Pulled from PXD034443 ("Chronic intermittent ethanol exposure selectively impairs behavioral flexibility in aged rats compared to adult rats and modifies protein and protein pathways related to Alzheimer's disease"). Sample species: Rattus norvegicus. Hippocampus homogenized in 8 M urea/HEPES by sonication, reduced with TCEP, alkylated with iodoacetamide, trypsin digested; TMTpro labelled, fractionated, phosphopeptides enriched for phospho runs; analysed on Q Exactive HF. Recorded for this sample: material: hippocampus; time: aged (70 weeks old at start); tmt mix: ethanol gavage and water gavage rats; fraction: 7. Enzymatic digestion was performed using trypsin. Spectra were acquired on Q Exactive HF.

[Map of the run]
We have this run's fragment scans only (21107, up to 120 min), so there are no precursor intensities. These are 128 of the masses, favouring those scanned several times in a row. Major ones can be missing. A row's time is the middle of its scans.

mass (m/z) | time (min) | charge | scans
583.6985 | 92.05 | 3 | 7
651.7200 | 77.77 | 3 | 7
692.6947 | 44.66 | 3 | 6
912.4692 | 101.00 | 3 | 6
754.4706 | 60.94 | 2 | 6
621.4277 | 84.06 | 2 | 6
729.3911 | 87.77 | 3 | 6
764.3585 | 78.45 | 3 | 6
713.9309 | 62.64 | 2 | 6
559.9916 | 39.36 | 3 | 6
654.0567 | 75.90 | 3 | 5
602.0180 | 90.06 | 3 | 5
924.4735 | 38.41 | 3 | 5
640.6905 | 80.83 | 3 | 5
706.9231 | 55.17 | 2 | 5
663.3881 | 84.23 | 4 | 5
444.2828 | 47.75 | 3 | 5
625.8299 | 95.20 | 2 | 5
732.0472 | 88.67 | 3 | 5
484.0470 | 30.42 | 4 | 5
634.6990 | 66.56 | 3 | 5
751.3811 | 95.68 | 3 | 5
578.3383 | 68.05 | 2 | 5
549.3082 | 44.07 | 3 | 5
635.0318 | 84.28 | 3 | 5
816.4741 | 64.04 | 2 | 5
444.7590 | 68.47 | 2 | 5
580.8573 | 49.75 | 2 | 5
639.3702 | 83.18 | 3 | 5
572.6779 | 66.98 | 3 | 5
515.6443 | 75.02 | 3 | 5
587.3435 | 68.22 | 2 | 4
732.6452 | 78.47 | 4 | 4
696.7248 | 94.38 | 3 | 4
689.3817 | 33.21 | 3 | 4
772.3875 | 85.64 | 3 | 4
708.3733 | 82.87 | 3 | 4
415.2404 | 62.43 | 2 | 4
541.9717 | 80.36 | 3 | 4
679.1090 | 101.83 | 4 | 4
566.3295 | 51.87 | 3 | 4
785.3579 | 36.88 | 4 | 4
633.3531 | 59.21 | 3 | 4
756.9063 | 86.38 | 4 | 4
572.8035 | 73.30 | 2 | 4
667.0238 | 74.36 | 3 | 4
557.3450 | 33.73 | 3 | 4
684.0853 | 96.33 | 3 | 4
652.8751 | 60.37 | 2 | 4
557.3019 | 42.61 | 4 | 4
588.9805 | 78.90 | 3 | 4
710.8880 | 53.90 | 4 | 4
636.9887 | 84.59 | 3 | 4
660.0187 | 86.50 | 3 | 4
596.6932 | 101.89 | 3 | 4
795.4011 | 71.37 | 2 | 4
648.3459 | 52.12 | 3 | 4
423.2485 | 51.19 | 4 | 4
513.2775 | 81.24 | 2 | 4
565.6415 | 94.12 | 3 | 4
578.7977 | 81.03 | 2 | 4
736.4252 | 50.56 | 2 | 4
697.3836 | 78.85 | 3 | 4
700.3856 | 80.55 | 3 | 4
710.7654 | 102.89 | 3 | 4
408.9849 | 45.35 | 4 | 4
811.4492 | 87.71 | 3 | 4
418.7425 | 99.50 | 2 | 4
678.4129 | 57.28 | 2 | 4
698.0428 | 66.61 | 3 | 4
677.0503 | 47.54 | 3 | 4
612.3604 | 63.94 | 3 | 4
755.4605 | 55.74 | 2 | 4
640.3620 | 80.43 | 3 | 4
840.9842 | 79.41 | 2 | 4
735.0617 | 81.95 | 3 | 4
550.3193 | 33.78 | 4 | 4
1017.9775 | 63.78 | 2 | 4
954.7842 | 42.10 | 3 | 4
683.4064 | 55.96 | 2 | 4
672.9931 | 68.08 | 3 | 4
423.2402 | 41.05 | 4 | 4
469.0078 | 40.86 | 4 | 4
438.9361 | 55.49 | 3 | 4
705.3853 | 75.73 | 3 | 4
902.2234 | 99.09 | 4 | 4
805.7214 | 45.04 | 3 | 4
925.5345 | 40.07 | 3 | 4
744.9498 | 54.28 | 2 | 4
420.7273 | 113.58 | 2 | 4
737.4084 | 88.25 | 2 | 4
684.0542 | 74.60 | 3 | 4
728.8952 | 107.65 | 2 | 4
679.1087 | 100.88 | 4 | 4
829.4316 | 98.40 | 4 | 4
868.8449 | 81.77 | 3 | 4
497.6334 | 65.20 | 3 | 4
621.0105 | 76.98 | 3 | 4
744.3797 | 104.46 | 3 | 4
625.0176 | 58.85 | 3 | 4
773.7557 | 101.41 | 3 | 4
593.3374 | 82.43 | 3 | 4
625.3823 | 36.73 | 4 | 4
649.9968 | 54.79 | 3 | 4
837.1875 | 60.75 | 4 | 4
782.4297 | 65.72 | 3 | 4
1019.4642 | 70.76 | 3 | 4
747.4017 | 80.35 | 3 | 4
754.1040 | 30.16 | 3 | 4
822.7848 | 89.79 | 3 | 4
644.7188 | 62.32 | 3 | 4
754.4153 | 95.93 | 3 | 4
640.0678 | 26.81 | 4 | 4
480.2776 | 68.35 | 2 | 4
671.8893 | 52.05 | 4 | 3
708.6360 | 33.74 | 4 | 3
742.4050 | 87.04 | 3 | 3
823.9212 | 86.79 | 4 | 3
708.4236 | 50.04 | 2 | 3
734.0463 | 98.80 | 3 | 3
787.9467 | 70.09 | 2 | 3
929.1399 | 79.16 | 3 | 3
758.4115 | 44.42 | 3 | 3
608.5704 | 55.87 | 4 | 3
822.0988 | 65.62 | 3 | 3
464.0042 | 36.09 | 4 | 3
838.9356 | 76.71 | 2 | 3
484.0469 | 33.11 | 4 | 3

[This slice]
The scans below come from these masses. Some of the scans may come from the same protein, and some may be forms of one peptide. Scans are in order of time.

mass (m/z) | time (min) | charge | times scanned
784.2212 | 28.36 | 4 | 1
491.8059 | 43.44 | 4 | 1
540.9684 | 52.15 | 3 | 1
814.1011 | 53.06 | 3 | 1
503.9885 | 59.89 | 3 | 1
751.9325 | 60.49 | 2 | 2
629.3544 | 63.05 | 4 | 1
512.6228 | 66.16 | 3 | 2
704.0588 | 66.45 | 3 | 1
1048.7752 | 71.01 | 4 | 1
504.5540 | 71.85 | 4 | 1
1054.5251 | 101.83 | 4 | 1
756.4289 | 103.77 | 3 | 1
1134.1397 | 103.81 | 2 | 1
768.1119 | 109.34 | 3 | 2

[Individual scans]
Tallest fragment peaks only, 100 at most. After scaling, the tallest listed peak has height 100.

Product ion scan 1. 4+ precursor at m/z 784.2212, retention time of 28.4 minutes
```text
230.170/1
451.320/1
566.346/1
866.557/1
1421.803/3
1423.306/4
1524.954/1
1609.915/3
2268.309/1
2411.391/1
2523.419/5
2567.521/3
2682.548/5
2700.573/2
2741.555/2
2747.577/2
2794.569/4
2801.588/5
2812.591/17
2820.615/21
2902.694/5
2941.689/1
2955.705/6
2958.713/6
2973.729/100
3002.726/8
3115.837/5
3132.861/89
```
Fragment assignments: y1 +K[TMTpro] = 451.32, y2 +D = 566.35, y8 = 1609.92, y11 +PK[TMTpro]E = 2268.31, b2 +[TMTpro]-EK[TMTpro] = 866.56, b5 +PK[TMTpro]E = 1524.95
Peptide: [TMTpro]-EK[TMTpro]PK[TMTpro]EERPNK[TMTpro]DDK[TMTpro]
Confidence: probable, 90%
From: THO complex subunit 2 (Thoc2, A0A0G2K8V3)

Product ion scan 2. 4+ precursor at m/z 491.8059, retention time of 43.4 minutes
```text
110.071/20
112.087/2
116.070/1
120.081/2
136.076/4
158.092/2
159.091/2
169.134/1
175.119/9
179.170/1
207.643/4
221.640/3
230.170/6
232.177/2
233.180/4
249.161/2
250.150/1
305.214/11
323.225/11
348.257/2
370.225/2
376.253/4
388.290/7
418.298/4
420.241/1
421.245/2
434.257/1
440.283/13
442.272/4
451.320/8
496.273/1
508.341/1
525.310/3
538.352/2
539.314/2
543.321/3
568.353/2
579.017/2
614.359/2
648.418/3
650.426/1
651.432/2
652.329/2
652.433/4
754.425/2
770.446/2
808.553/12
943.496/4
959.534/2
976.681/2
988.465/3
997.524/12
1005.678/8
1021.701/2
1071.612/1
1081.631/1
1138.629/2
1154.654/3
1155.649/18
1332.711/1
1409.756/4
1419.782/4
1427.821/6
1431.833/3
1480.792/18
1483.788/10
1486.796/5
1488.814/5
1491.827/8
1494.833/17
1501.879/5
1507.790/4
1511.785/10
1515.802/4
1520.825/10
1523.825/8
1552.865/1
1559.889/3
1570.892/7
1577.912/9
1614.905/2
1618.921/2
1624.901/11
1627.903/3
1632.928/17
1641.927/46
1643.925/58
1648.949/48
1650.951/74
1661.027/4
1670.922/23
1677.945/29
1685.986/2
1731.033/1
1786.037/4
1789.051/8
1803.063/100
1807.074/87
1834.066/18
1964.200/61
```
Fragment assignments: no ion series assigned
Peptide: not identified

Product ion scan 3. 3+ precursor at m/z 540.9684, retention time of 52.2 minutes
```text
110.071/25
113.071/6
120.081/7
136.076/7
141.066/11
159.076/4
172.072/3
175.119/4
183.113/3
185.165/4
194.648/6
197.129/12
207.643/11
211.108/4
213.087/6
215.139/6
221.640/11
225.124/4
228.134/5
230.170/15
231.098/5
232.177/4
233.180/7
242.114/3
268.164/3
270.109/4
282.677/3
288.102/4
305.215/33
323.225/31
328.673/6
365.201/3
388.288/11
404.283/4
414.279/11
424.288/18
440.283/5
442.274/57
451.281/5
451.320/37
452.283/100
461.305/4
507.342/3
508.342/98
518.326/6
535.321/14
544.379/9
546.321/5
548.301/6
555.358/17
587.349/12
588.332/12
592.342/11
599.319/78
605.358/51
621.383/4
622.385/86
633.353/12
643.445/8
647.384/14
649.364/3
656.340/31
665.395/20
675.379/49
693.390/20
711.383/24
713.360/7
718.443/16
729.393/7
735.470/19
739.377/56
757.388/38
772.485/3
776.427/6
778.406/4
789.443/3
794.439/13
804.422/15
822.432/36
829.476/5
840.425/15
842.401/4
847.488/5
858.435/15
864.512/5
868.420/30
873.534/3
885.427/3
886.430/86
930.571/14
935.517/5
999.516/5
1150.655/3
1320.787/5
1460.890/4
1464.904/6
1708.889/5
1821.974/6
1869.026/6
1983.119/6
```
Fragment assignments: y1 +K[TMTpro] = 451.32, y2 +G = 508.34, y3 +N = 622.39, y4 +L = 735.47, y5 +E = 864.51, b1 +[TMTpro]-F = 452.28, b2 +M[Oxidation] = 599.32, b3 +G = 656.34, b4 +T = 757.39, b5 +E = 886.43, b6 +L = 999.52, y3-NH3 = 605.36, y4-NH3 = 718.44, y5-NH3 = 847.49, b2-CH4SO = 535.32, b3-CH4SO = 592.34, b4-CH4SO = 693.39, b4-H2O = 739.38, b5-CH4SO = 822.43, b5-H2O = 868.42, b6-CH4SO = 935.52, a1 = 424.29, a4 = 729.39, a5 = 858.44, int. GT-H2O = 141.07, int. GT = 159.08, int. NG = 172.07, int. TE-H2O = 213.09, int. LN = 228.13, int. TE = 231.10, imm F = 120.08, intact tag = 305.22
Peptide: [TMTpro]-FM[Oxidation]GTELNGK[TMTpro]
Confidence: confident, 99%
From: D-3-phosphoglycerate dehydrogenase (Phgdh, O08651)

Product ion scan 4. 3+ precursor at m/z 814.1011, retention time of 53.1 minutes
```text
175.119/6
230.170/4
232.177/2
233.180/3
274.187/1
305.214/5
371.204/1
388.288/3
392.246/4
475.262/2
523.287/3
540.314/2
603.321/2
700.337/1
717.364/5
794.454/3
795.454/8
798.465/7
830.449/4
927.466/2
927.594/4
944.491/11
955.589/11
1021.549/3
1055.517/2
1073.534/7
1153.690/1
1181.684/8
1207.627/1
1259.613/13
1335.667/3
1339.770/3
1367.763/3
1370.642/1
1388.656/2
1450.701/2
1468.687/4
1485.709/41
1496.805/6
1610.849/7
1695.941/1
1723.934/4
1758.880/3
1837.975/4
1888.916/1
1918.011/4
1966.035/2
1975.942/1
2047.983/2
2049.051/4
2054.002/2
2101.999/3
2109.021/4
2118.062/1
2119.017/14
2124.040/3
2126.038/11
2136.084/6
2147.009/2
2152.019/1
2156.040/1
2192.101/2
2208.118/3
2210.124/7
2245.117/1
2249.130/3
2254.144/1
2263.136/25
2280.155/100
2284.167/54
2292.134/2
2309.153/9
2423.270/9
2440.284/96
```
Fragment assignments: y1 +R = 175.12, y2 +V = 274.19, y4 +SN = 475.26, y5 +Q = 603.32, y6 +N = 717.36, y7 +L = 830.45, y8 +N = 944.49, y9 +E = 1073.53, y10 +W = 1259.61, y11 +E = 1388.66, y12 +P = 1485.71, y13 +K[TMTpro] = 1918.01, y14 +M = 2049.05, b1 +[TMTpro]-S = 392.25, b2 +M = 523.29, b3 +K[TMTpro] = 955.59, b5 +PE = 1181.68, b6 +W = 1367.76, b7 +E = 1496.81, b8 +N = 1610.85, b9 +L = 1723.93, b10 +N = 1837.98, b11 +Q = 1966.04, y3-NH3 = 371.20, y6-NH3 = 700.34, y8-NH3 = 927.47, y9-H2O = 1055.52, y11-H2O = 1370.64, y12-NH3 = 1468.69, a3 = 927.59, a5 = 1153.69, a6 = 1339.77, a9 = 1695.94, p = 2440.28, intact tag = 305.21
Peptide: [TMTpro]-SMK[TMTpro]PEWENLNQSNVR
Confidence: confident, 99%
From: Solute carrier family 12 member 5 (Slc12a5, Q63633)

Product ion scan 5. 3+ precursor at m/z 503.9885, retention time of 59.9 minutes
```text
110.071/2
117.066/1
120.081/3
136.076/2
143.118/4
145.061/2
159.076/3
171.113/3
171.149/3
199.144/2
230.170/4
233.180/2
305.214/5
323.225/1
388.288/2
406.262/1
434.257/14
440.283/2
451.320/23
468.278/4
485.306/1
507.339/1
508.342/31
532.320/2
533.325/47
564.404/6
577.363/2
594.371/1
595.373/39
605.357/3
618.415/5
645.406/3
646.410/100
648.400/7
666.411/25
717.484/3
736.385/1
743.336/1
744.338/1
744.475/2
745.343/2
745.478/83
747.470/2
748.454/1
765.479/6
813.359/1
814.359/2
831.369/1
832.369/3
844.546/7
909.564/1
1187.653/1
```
Fragment assignments: y1 +K[TMTpro] = 451.32, y2 +G = 508.34, y3 +S = 595.37, y4 +A = 666.41, y5 +V = 765.48, b1 +[TMTpro]-E = 434.26, b2 +V = 533.33, b3 +I = 646.41, b4 +V = 745.48, b5 +V = 844.55, y3-H2O = 577.36, y4-H2O = 648.40, y5-H2O = 747.47, y5-NH3 = 748.45, a1 = 406.26, a3 = 618.42, a4 = 717.48, int. SG-CO = 117.07, int. VA-CO = 143.12, int. SG = 145.06, int. AS = 159.08, int. VA = 171.11, int. VV-CO = 171.15, int. VV = 199.14, intact tag = 305.21
Peptide: [TMTpro]-EVIVVASGK[TMTpro]
Confidence: confident, 99%
From: NUBP iron-sulfur cluster assembly factor like (Nubpl, A0A8I6ARC8)

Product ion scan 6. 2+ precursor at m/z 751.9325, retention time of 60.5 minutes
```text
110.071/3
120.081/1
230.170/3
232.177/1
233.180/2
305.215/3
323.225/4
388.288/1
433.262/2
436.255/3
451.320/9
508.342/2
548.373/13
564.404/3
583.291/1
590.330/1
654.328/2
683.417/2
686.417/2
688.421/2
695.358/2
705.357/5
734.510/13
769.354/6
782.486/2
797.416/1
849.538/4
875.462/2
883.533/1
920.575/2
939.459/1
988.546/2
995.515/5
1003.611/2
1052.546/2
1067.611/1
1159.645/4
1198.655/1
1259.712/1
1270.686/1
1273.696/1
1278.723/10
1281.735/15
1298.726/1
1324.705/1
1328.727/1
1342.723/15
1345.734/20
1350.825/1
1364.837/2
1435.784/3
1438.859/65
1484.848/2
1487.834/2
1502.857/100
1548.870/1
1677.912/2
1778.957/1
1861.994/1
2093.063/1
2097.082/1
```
Fragment assignments: y1 +K[TMTpro] = 451.32, y2 +L = 564.40, y4 +GI = 734.51, y5 +N[Deamidated] = 849.54, y6 +A = 920.58, y7 +M[Oxidation] = 1067.61, b1 +[TMTpro]-M = 436.26, b2 +M[Oxidation] = 583.29, b3 +A = 654.33, b4 +N[Deamidated] = 769.35, b6 +GI = 939.46, b7 +L = 1052.55, y7-CH4SO = 1003.61, b3-CH4SO = 590.33, b4-CH4SO = 705.36, b6-CH4SO = 875.46, b7-CH4SO = 988.55, p = 1502.86, intact tag = 305.22
Peptide: [TMTpro]-MM[Oxidation]AN[Deamidated]GILK[TMTpro]
Confidence: probable, 85%
Could also be: anything else - unlikely, 15%
From: Adenosylhomocysteinase (Ahcy, P10760)

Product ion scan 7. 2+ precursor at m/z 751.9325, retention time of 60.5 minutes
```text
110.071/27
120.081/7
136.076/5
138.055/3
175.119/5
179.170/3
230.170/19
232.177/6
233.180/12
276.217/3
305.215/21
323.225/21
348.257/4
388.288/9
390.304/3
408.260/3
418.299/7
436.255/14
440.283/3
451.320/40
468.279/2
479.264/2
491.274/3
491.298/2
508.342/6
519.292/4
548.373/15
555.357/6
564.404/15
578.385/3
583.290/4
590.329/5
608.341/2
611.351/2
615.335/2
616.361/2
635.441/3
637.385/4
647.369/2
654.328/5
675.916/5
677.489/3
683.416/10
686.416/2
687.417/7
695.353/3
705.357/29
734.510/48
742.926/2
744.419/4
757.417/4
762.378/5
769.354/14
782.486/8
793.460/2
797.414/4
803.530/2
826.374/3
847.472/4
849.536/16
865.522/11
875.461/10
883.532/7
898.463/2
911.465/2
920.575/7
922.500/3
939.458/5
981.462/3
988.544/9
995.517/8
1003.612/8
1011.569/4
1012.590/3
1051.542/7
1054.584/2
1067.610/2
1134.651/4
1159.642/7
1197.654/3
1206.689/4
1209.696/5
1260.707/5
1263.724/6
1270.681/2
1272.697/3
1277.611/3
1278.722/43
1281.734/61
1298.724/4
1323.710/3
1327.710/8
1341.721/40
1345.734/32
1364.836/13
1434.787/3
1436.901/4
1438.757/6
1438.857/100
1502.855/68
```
The same precursor as scan 6 and at about the same time. Shared peaks include scan 6's b4, b6, y1, y2, y4, y5, y6 and y7.
Fragment assignments: y1 +K[TMTpro] = 451.32, y2 +L = 564.40, y3 +I = 677.49, y4 +G = 734.51, y5 +N[Deamidated] = 849.54, y6 +A = 920.58, y7 +M[Oxidation] = 1067.61, b1 +[TMTpro]-M = 436.26, b2 +M[Oxidation] = 583.29, b3 +A = 654.33, b4 +N[Deamidated] = 769.35, b5 +G = 826.37, b6 +I = 939.46, y7-CH4SO = 1003.61, b2-CH4SO = 519.29, b3-CH4SO = 590.33, b4-CH4SO = 705.36, b5-CH4SO = 762.38, b6-CH4SO = 875.46, b7-CH4SO = 988.54, a1 = 408.26, a6 = 911.47, p-H2O^2+ = 742.93, p = 1502.86, intact tag = 305.22
Peptide: [TMTpro]-MM[Oxidation]AN[Deamidated]GILK[TMTpro]
Confidence: confident, 99%
From: Adenosylhomocysteinase (Ahcy, P10760)

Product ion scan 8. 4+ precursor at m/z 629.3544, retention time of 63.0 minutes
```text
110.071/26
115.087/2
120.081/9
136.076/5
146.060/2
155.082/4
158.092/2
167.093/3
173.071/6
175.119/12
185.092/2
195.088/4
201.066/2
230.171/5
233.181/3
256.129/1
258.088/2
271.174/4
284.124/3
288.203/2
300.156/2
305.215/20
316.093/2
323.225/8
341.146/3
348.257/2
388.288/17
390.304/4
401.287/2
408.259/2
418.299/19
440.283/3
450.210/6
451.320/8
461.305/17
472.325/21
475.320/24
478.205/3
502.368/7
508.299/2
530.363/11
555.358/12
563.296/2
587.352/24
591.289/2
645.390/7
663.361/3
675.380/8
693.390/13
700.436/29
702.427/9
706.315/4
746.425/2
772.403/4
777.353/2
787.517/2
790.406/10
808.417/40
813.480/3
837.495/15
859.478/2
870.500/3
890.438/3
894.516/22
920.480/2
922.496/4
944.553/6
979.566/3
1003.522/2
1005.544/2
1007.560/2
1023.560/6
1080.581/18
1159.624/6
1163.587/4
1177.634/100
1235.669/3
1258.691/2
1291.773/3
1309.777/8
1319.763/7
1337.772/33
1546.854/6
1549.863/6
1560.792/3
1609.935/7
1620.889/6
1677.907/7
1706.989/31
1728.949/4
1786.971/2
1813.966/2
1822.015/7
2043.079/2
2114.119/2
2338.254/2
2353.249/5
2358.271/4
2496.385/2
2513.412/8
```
Fragment assignments: y1 +R = 175.12, y2 +L = 288.20, y3 +L = 401.29, y4 +A = 472.33, y5 +D = 587.35, y6 +L = 700.44, y7 +H = 837.50, y8 +G = 894.52, y9 +E = 1023.56, y10 +G = 1080.58, y11 +P = 1177.63, y12 +K[TMTpro] = 1609.94, y13 +P = 1706.99, y14 +D = 1822.02, b1 +[TMTpro]-L = 418.30, b2 +G = 475.32, b3 +W[Dioxidation] = 693.39, b4 +D = 808.42, b6 +PK[TMTpro] = 1337.77, b8^2+ +PG = 746.43, b9 +E = 1620.89, b10 +G = 1677.91, b13 +HLD = 2043.08, b14 +A = 2114.12, y1-NH3 = 158.09, y2-NH3 = 271.17, y9-H2O = 1005.54, y11-H2O = 1159.62, b3-H2O = 675.38, b4-H2O = 790.41, b6-H2O = 1319.76, a1 = 390.30, a6 = 1309.78, int. PG = 155.08, int. GH-CO = 167.09, int. GH = 195.09, int. PGE = 284.12, int. LDA = 300.16, int. PGEG = 341.15, int. PGEGH = 478.21, int. PK[TMTpro]-CO = 502.37, int. PK[TMTpro] = 530.36, int. PGEGHL = 591.29, int. DPK[TMTpro] = 645.39, int. PK[TMTpro]PGE = 813.48, int. PK[TMTpro]PGEG = 870.50, imm H = 110.07, intact tag = 305.22
Peptide: [TMTpro]-LGW[Dioxidation]DPK[TMTpro]PGEGHLDALLR
Confidence: probable, 90%
From: Aminopeptidase (Npepps, F1M9V7)

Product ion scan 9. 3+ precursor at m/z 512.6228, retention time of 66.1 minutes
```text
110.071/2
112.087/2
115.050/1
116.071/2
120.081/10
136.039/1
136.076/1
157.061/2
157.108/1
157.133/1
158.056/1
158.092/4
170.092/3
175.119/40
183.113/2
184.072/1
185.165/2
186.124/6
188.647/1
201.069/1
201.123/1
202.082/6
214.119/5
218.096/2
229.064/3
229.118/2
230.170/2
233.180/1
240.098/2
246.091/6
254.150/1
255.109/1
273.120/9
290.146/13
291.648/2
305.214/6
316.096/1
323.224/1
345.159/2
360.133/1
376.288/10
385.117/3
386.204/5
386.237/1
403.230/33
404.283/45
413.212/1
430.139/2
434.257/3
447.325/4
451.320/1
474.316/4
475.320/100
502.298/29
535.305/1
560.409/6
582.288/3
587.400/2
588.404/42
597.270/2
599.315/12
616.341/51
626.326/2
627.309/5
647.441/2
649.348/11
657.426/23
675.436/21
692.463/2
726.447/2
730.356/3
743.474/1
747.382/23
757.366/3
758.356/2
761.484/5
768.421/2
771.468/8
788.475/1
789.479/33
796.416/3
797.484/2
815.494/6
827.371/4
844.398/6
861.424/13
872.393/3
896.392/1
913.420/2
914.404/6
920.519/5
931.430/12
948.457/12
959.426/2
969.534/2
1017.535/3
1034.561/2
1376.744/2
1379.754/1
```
Fragment assignments: y1 +R = 175.12, y2 +D = 290.15, y3 +I = 403.23, y4 +V = 502.30, y5 +N = 616.34, y6 +M = 747.38, y7 +N = 861.42, y8 +S = 948.46, b1 +[TMTpro]-V = 404.28, b2 +A = 475.32, b3 +L = 588.40, b4 +S = 675.44, b5 +N = 789.48, b6 +M = 920.52, b7 +N = 1034.56, y1-H2O = 157.11, y1-NH3 = 158.09, y2-NH3 = 273.12, y3-NH3 = 386.20, y5-NH3 = 599.32, y6-NH3 = 730.36, y7-NH3 = 844.40, y8-NH3 = 931.43, b4-H2O = 657.43, b5-H2O = 771.47, b7-NH3 = 1017.54, a1 = 376.29, a2 = 447.33, a3 = 560.41, a4 = 647.44, a5 = 761.48, int. LS-H2O = 183.11, int. SN-H2O = 184.07, int. NV-CO = 186.12, int. LS = 201.12, int. SN = 202.08, int. NV = 214.12, int. NM-CO = 218.10, int. ID = 229.12, int. NM = 246.09, int. MNV = 345.16, int. NMN = 360.13, imm R-NH3 = 112.09, intact tag = 305.21
Peptide: [TMTpro]-VALSNMNVIDR
Confidence: confident, 99%
From: Aminopeptidase (Npepps, F1M9V7)

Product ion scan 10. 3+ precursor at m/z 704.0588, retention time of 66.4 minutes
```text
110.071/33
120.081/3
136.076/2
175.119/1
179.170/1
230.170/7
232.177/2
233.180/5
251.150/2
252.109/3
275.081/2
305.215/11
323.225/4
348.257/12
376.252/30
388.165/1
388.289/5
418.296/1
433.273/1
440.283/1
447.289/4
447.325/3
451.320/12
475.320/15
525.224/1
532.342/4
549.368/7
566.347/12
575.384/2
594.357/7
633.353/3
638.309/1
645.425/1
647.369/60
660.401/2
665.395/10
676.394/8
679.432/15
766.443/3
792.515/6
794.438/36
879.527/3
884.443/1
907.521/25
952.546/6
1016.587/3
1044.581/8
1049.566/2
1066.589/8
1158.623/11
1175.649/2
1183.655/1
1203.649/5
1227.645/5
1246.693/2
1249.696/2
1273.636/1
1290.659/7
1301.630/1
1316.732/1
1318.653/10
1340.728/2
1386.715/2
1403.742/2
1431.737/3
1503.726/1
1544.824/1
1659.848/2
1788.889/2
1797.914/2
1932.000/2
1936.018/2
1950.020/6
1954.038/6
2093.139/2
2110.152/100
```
Fragment assignments: y1 +K[TMTpro] = 451.32, y2 +D = 566.35, y3 +I = 679.43, y4 +I = 792.52, y5 +C[Carbamidomethyl] = 952.55, y6 +N = 1066.59, y7 +H = 1203.65, y8 +L = 1316.73, b1 +[TMTpro]-A = 376.25, b2 +A = 447.29, b3 +F = 594.36, b4 +A = 665.40, b5 +E = 794.44, b6 +L = 907.52, b7 +H = 1044.58, b8 +N = 1158.62, b9 +C[Carbamidomethyl] = 1318.65, b10 +I = 1431.74, b11 +I = 1544.82, b12 +D = 1659.85, y6-NH3 = 1049.57, b9-NH3 = 1301.63, a1 = 348.26, a5 = 766.44, a6 = 879.53, a7 = 1016.59, a9 = 1290.66, a10 = 1403.74, p = 2110.15, int. LH = 251.15, int. HN = 252.11, int. NC[Carbamidomethyl] = 275.08, int. NC[Carbamidomethyl]I = 388.17, int. LHNC[Carbamidomethyl] = 525.22, imm H = 110.07, imm F = 120.08, intact tag = 305.22
Peptide: [TMTpro]-AAFAELHNC[Carbamidomethyl]IIDK[TMTpro]
Confidence: confident, 99%
From: SPATS2-like protein (Spats2l, Q5U2T3)

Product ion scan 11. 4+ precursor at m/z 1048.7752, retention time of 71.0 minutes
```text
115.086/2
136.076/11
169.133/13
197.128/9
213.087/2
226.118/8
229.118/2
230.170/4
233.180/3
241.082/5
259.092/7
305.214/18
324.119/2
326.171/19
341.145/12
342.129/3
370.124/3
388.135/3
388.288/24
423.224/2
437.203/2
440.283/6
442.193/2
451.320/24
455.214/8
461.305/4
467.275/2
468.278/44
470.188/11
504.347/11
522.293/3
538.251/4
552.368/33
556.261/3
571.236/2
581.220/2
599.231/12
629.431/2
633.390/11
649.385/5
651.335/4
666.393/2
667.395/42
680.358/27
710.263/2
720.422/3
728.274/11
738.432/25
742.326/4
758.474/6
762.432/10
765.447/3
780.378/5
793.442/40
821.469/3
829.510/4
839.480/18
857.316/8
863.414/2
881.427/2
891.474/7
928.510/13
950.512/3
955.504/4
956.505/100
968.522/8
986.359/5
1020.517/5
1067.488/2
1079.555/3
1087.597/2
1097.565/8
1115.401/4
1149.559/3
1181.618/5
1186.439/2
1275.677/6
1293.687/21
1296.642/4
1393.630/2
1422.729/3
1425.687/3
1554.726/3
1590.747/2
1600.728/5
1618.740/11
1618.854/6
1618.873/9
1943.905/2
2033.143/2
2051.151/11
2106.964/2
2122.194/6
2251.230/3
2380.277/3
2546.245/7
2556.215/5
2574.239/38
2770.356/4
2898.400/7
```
Fragment assignments: y1 +K[TMTpro] = 451.32, y2 +T = 552.37, y3 +D = 667.40, y4 +A = 738.43, y5 +T = 839.48, y6 +E = 968.52, y7 +E = 1097.57, y9 +PV = 1293.69, y10 +E = 1422.73, y12 +PV = 1618.85, y13 +K[TMTpro] = 2051.15, y14 +A = 2122.19, y15 +E = 2251.23, y16 +E = 2380.28, b1 +[TMTpro]-Y = 468.28, b3 +PD = 680.36, b4 +L = 793.44, b5 +Y = 956.51, b7 +PQ = 1181.62, b8 +D = 1296.64, b9 +E = 1425.69, b10 +E = 1554.73, b16 = 2574.24, b18 +PV = 2770.36, y3-H2O = 649.39, y4-H2O = 720.42, y5-H2O = 821.47, y6-H2O = 950.51, y7-H2O = 1079.56, y9-H2O = 1275.68, y13-H2O = 2033.14, b16-H2O = 2556.22, a1 = 440.28, a4 = 765.45, a5 = 928.51, a16 = 2546.25, int. PV-CO = 169.13, int. PV = 197.13, int. PD = 213.09, int. PQ = 226.12, int. DL = 229.12, int. EE-H2O = 241.08, int. EE = 259.09, int. PDL = 326.17, int. PQD = 341.15, int. EEE-H2O = 370.12, int. EEE = 388.14, int. PVEP = 423.22, int. EPVE = 455.21, int. PQDE = 470.19, int. AK[TMTpro] = 504.35, int. PVEPV = 522.29, int. PVEET = 556.26, int. PQDEE = 599.23, int. K[TMTpro]PV = 629.43, int. EAK[TMTpro] = 633.39, int. PVEPVE = 651.34, int. PQDEEE = 728.27, int. K[TMTpro]PVE = 758.47, int. EEAK[TMTpro] = 762.43, imm Y = 136.08, intact tag = 305.21
Peptide: [TMTpro]-YPDLYPQDEEEEEEAK[TMTpro]PVEPVEETADTK[TMTpro]
Confidence: confident, 99%
From: Mitochondrial intermembrane space import and assembly protein 40 (Chchd4, Q5BJN5)

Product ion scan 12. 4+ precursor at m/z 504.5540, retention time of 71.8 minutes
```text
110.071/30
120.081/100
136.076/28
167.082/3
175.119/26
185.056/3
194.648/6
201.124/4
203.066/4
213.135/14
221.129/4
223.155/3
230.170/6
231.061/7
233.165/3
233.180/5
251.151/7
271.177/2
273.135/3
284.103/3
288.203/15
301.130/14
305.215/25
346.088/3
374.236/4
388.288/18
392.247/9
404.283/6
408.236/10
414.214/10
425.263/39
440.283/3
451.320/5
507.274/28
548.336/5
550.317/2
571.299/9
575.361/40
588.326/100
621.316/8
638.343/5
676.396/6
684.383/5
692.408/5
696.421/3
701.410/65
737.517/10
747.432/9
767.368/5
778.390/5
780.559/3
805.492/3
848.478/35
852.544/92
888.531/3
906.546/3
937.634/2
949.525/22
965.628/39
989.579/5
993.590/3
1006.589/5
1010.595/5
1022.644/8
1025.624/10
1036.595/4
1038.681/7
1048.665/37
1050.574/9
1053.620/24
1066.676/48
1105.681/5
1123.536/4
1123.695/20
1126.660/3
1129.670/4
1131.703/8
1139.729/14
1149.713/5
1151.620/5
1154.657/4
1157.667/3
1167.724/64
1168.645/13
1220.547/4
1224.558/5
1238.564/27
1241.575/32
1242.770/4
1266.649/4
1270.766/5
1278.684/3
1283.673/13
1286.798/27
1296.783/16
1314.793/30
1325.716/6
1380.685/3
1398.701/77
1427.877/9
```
Fragment assignments: y1 +R = 175.12, y2 +L = 288.20, y3 +H = 425.26, y3^2+ = 213.14, y4 +Y = 588.33, y5 +L = 701.41, y6 +F = 848.48, y7 +T = 949.53, y8 +T = 1050.57, y10 +DL = 1278.68, b1 +[TMTpro]-K[TMTpro] = 737.52, b2 +D = 852.54, b3 +L = 965.63, b4 +T = 1066.68, b5 +T = 1167.72, b6 +F = 1314.79, b7 +L = 1427.88, y2-NH3 = 271.18, y3-NH3 = 408.24, y4-NH3 = 571.30, y5-NH3 = 684.38, b4-H2O = 1048.67, b5-H2O = 1149.71, b5-H2O^2+ = 575.36, b6-H2O = 1296.78, a3 = 937.63, a4 = 1038.68, a5 = 1139.73, a6 = 1286.80, int. HL-CO = 223.16, int. HL = 251.15, int. YH-CO = 273.14, int. YH = 301.13, int. LYH = 414.21, imm H = 110.07, imm F = 120.08, imm Y = 136.08, intact tag = 305.22
Peptide: [TMTpro]-K[TMTpro]DLTTFLYHLR
Confidence: confident, 99%
From: Solute carrier family 12 member 5 (Slc12a5, Q63633)

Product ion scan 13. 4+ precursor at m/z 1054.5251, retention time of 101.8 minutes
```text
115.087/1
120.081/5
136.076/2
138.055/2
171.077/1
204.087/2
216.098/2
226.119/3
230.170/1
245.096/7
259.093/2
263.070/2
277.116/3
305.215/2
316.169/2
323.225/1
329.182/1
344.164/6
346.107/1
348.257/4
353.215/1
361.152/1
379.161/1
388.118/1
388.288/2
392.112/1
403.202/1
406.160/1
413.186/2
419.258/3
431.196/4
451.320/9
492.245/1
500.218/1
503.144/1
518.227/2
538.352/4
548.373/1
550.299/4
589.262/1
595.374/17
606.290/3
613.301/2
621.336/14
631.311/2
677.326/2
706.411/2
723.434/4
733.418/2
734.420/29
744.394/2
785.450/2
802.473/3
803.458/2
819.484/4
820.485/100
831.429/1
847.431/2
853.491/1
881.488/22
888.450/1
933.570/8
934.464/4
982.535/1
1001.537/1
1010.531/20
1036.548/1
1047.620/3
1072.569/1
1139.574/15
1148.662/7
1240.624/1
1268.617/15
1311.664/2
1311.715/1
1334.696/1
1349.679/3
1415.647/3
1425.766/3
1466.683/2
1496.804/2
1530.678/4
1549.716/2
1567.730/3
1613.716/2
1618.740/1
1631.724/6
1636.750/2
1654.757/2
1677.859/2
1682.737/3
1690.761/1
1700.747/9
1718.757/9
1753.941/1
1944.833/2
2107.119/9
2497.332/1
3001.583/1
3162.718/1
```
Fragment assignments: y1 +K[TMTpro] = 451.32, y2 +S = 538.35, y3 +G = 595.37, y4 +Q = 723.43, y5 +P = 820.49, y6 +L = 933.57, y7 +N = 1047.62, y8 +T = 1148.66, y9 +Y = 1311.72, y10 +N = 1425.77, y11 +A = 1496.80, y14 +SGL = 1753.94, y21 = 2497.33, b1 +[TMTpro]-N = 419.26, b2 +M = 550.30, b3 +A = 621.34, b4 +L = 734.42, b5 +F = 881.49, b6 +E = 1010.53, b7 +E = 1139.57, b8 +E = 1268.62, b9 +M[Oxidation] = 1415.65, b10 +D = 1530.68, b11 +T = 1631.72, b12 +S = 1718.76, y4-NH3 = 706.41, y4-H2O^2+ = 353.22, y5-H2O = 802.47, y5-NH3 = 803.46, y23-NH3^2+ = 1334.70, b10-CH4SO = 1466.68, b11-CH4SO = 1567.73, b11-H2O = 1613.72, b12-CH4SO = 1654.76, b12-H2O = 1700.75, b14-H2O = 1944.83, a5 = 853.49, a6 = 982.54, a8 = 1240.62, a12 = 1690.76, int. TN = 216.10, int. PQ = 226.12, int. PM[Oxidation] = 245.10, int. EE = 259.09, int. M[Oxidation]D = 263.07, int. MAL = 316.17, int. TNL = 329.18, int. PM[Oxidation]V = 344.16, int. NYT-H2O = 361.15, int. NYT = 379.16, int. EM[Oxidation]D = 392.11, int. FEE = 406.16, int. SPM[Oxidation]V = 431.20, int. YTNL = 492.25, int. PM[Oxidation]VSS = 518.23, int. PM[Oxidation]VSSL = 631.31, imm F = 120.08, imm Y = 136.08, intact tag = 305.22
Peptide: [TMTpro]-NMALFEEEM[Oxidation]DTSPM[Oxidation]VSSLLSGLANYTNLPQGSK[TMTpro]
Confidence: confident, 99%
From: Solute carrier family 12 member 5 (Slc12a5, Q63633)

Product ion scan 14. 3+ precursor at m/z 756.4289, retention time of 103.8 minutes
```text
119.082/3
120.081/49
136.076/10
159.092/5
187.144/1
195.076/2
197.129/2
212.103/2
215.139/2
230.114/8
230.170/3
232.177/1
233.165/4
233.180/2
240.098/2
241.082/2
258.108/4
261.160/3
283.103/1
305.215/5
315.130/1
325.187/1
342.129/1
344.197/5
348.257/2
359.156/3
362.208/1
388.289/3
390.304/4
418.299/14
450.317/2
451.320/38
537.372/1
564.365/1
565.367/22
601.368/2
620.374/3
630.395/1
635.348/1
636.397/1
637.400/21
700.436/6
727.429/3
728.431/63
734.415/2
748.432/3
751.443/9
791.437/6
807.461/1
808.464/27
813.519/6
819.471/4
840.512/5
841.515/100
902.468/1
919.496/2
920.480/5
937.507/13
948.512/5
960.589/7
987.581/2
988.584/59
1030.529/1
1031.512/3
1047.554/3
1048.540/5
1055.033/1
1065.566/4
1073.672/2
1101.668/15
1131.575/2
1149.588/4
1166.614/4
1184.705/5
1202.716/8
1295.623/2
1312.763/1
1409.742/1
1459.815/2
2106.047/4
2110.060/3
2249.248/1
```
Fragment assignments: y1 +K[TMTpro] = 451.32, y2 +W = 637.40, y3 +N = 751.44, y4 +G = 808.46, y5 +E = 937.51, y6 +Q = 1065.57, y7 +T = 1166.61, b1 +[TMTpro]-I = 418.30, b2 +F = 565.37, b3 +Y = 728.43, b4 +L = 841.52, b5 +F = 988.58, b6 +L = 1101.67, b7 +T = 1202.72, b9 +QE = 1459.82, y2-NH3 = 620.37, y3-NH3 = 734.42, y4-NH3 = 791.44, y5-H2O = 919.50, y5-NH3 = 920.48, y6-H2O = 1047.55, y6-NH3 = 1048.54, y7-NH3 = 1149.59, y9-NH3 = 1409.74, b7-H2O = 1184.71, b8-H2O = 1312.76, a1 = 390.30, a2 = 537.37, a3 = 700.44, a4 = 813.52, a5 = 960.59, a6 = 1073.67, int. LT-CO = 187.14, int. LT-H2O = 197.13, int. TQ-H2O = 212.10, int. LT = 215.14, int. TQ = 230.11, int. LF-CO = 233.17, int. QE-H2O = 240.10, int. QE = 258.11, int. LF = 261.16, int. QEG = 315.13, int. FLT-H2O = 344.20, int. TQE = 359.16, int. FLT = 362.21, imm F = 120.08, imm Y = 136.08, imm W = 159.09, intact tag = 305.22
Peptide: [TMTpro]-IFYLFLTQEGNWK[TMTpro]
Confidence: confident, 99%
From: Sorting nexin-4 (Snx4, A0A8I6AAD8)

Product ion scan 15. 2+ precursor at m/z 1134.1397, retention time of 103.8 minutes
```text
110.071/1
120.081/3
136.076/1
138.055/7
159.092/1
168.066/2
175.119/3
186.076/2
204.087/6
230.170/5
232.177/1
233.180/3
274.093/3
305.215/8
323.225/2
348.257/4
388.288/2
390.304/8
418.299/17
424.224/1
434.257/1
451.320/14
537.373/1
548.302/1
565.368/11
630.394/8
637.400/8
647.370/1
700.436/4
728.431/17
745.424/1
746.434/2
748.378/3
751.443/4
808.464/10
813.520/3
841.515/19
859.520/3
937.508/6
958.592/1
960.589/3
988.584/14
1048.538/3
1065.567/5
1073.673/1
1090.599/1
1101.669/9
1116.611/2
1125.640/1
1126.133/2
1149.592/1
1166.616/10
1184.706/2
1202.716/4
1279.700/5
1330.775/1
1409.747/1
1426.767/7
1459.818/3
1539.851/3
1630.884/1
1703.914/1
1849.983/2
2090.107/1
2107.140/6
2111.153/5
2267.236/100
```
Same neutral mass as scan 14, at another charge and at about the same time. The peaks in common include scan 14's b9, y1, y2, y3, y4, y5, y6 and y7.
Fragment assignments: y1 +K[TMTpro] = 451.32, y2 +W = 637.40, y3 +N = 751.44, y4 +G = 808.46, y5 +E = 937.51, y6 +Q = 1065.57, y7 +T = 1166.62, y8 +L = 1279.70, y9 +F = 1426.77, y10 +L = 1539.85, y12 +FY = 1849.98, b1 +[TMTpro]-I = 418.30, b2 +F = 565.37, b3 +Y = 728.43, b4 +L = 841.52, b5 +F = 988.58, b6 +L = 1101.67, b7 +T = 1202.72, b8 +Q = 1330.78, b9 +E = 1459.82, b11 +GN = 1630.88, y6-NH3 = 1048.54, y7-NH3 = 1149.59, y9-NH3 = 1409.75, b7-H2O = 1184.71, a1 = 390.30, a2 = 537.37, a3 = 700.44, a4 = 813.52, a5 = 960.59, a6 = 1073.67, int. FYL = 424.22, imm F = 120.08, imm Y = 136.08, imm W = 159.09, intact tag = 305.22
Peptide: [TMTpro]-IFYLFLTQEGNWK[TMTpro]
Confidence: confident, 99%
From: Sorting nexin-4 (Snx4, A0A8I6AAD8)

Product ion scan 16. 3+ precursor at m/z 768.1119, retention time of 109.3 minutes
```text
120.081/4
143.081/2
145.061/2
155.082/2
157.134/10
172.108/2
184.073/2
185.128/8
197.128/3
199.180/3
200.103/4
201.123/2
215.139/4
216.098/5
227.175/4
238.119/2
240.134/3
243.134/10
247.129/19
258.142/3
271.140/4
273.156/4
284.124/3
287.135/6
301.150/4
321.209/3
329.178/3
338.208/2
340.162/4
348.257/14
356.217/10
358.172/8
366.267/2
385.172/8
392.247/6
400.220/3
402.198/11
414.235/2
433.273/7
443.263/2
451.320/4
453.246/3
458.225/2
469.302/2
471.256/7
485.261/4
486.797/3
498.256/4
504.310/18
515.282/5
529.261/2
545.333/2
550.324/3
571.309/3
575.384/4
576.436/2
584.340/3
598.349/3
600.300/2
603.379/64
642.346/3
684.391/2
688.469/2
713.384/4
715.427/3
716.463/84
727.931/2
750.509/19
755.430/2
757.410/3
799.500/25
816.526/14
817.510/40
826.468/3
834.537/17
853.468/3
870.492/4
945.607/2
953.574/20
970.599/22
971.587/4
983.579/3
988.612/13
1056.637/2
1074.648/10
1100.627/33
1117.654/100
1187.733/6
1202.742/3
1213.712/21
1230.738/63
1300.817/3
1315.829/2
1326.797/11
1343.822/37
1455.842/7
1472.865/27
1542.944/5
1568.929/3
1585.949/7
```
Fragment assignments: no ion series assigned
Peptide: none found

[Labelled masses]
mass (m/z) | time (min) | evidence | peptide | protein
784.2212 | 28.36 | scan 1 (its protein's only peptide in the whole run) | [TMTpro]-EK[TMTpro]PK[TMTpro]EERPNK[TMTpro]DDK[TMTpro] | Thoc2 (rests on one peptide)
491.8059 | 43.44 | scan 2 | unknown | -
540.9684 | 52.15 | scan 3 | [TMTpro]-FM[Oxidation]GTELNGK[TMTpro] | Phgdh
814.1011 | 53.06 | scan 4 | [TMTpro]-SMK[TMTpro]PEWENLNQSNVR | Slc12a5
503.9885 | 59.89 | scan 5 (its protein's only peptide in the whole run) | [TMTpro]-EVIVVASGK[TMTpro] | Nubpl (rests on one peptide)
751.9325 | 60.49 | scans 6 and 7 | [TMTpro]-MM[Oxidation]AN[Deamidated]GILK[TMTpro] | Ahcy
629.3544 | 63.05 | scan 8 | [TMTpro]-LGW[Dioxidation]DPK[TMTpro]PGEGHLDALLR | Npepps
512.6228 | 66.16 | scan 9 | [TMTpro]-VALSNMNVIDR | Npepps
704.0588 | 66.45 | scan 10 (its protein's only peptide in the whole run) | [TMTpro]-AAFAELHNC[Carbamidomethyl]IIDK[TMTpro] | Spats2l (rests on one peptide)
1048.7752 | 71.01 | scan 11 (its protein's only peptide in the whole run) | [TMTpro]-YPDLYPQDEEEEEEAK[TMTpro]PVEPVEETADTK[TMTpro] | Chchd4 (rests on one peptide)
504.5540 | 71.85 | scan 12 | [TMTpro]-K[TMTpro]DLTTFLYHLR | Slc12a5
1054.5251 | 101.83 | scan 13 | [TMTpro]-NMALFEEEM[Oxidation]DTSPM[Oxidation]VSSLLSGLANYTNLPQGSK[TMTpro] | Slc12a5
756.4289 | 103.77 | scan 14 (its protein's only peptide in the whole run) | [TMTpro]-IFYLFLTQEGNWK[TMTpro] | Snx4 (rests on one peptide)
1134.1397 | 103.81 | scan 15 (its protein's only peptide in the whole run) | [TMTpro]-IFYLFLTQEGNWK[TMTpro] | Snx4 (rests on one peptide)
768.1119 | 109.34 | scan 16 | unknown | -

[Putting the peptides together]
- Scans 4, 12 and 13: 3 peptides of Solute carrier family 12 member 5 (Slc12a5, Q63633). These scans cover residues 67-99, 896-906 and 1057-1071 of its 1139 residues.
- Scans 8 and 9: 2 peptides of Aminopeptidase (Npepps, F1M9V7). These scans cover residues 212-222 and 691-707 of its 920 residues.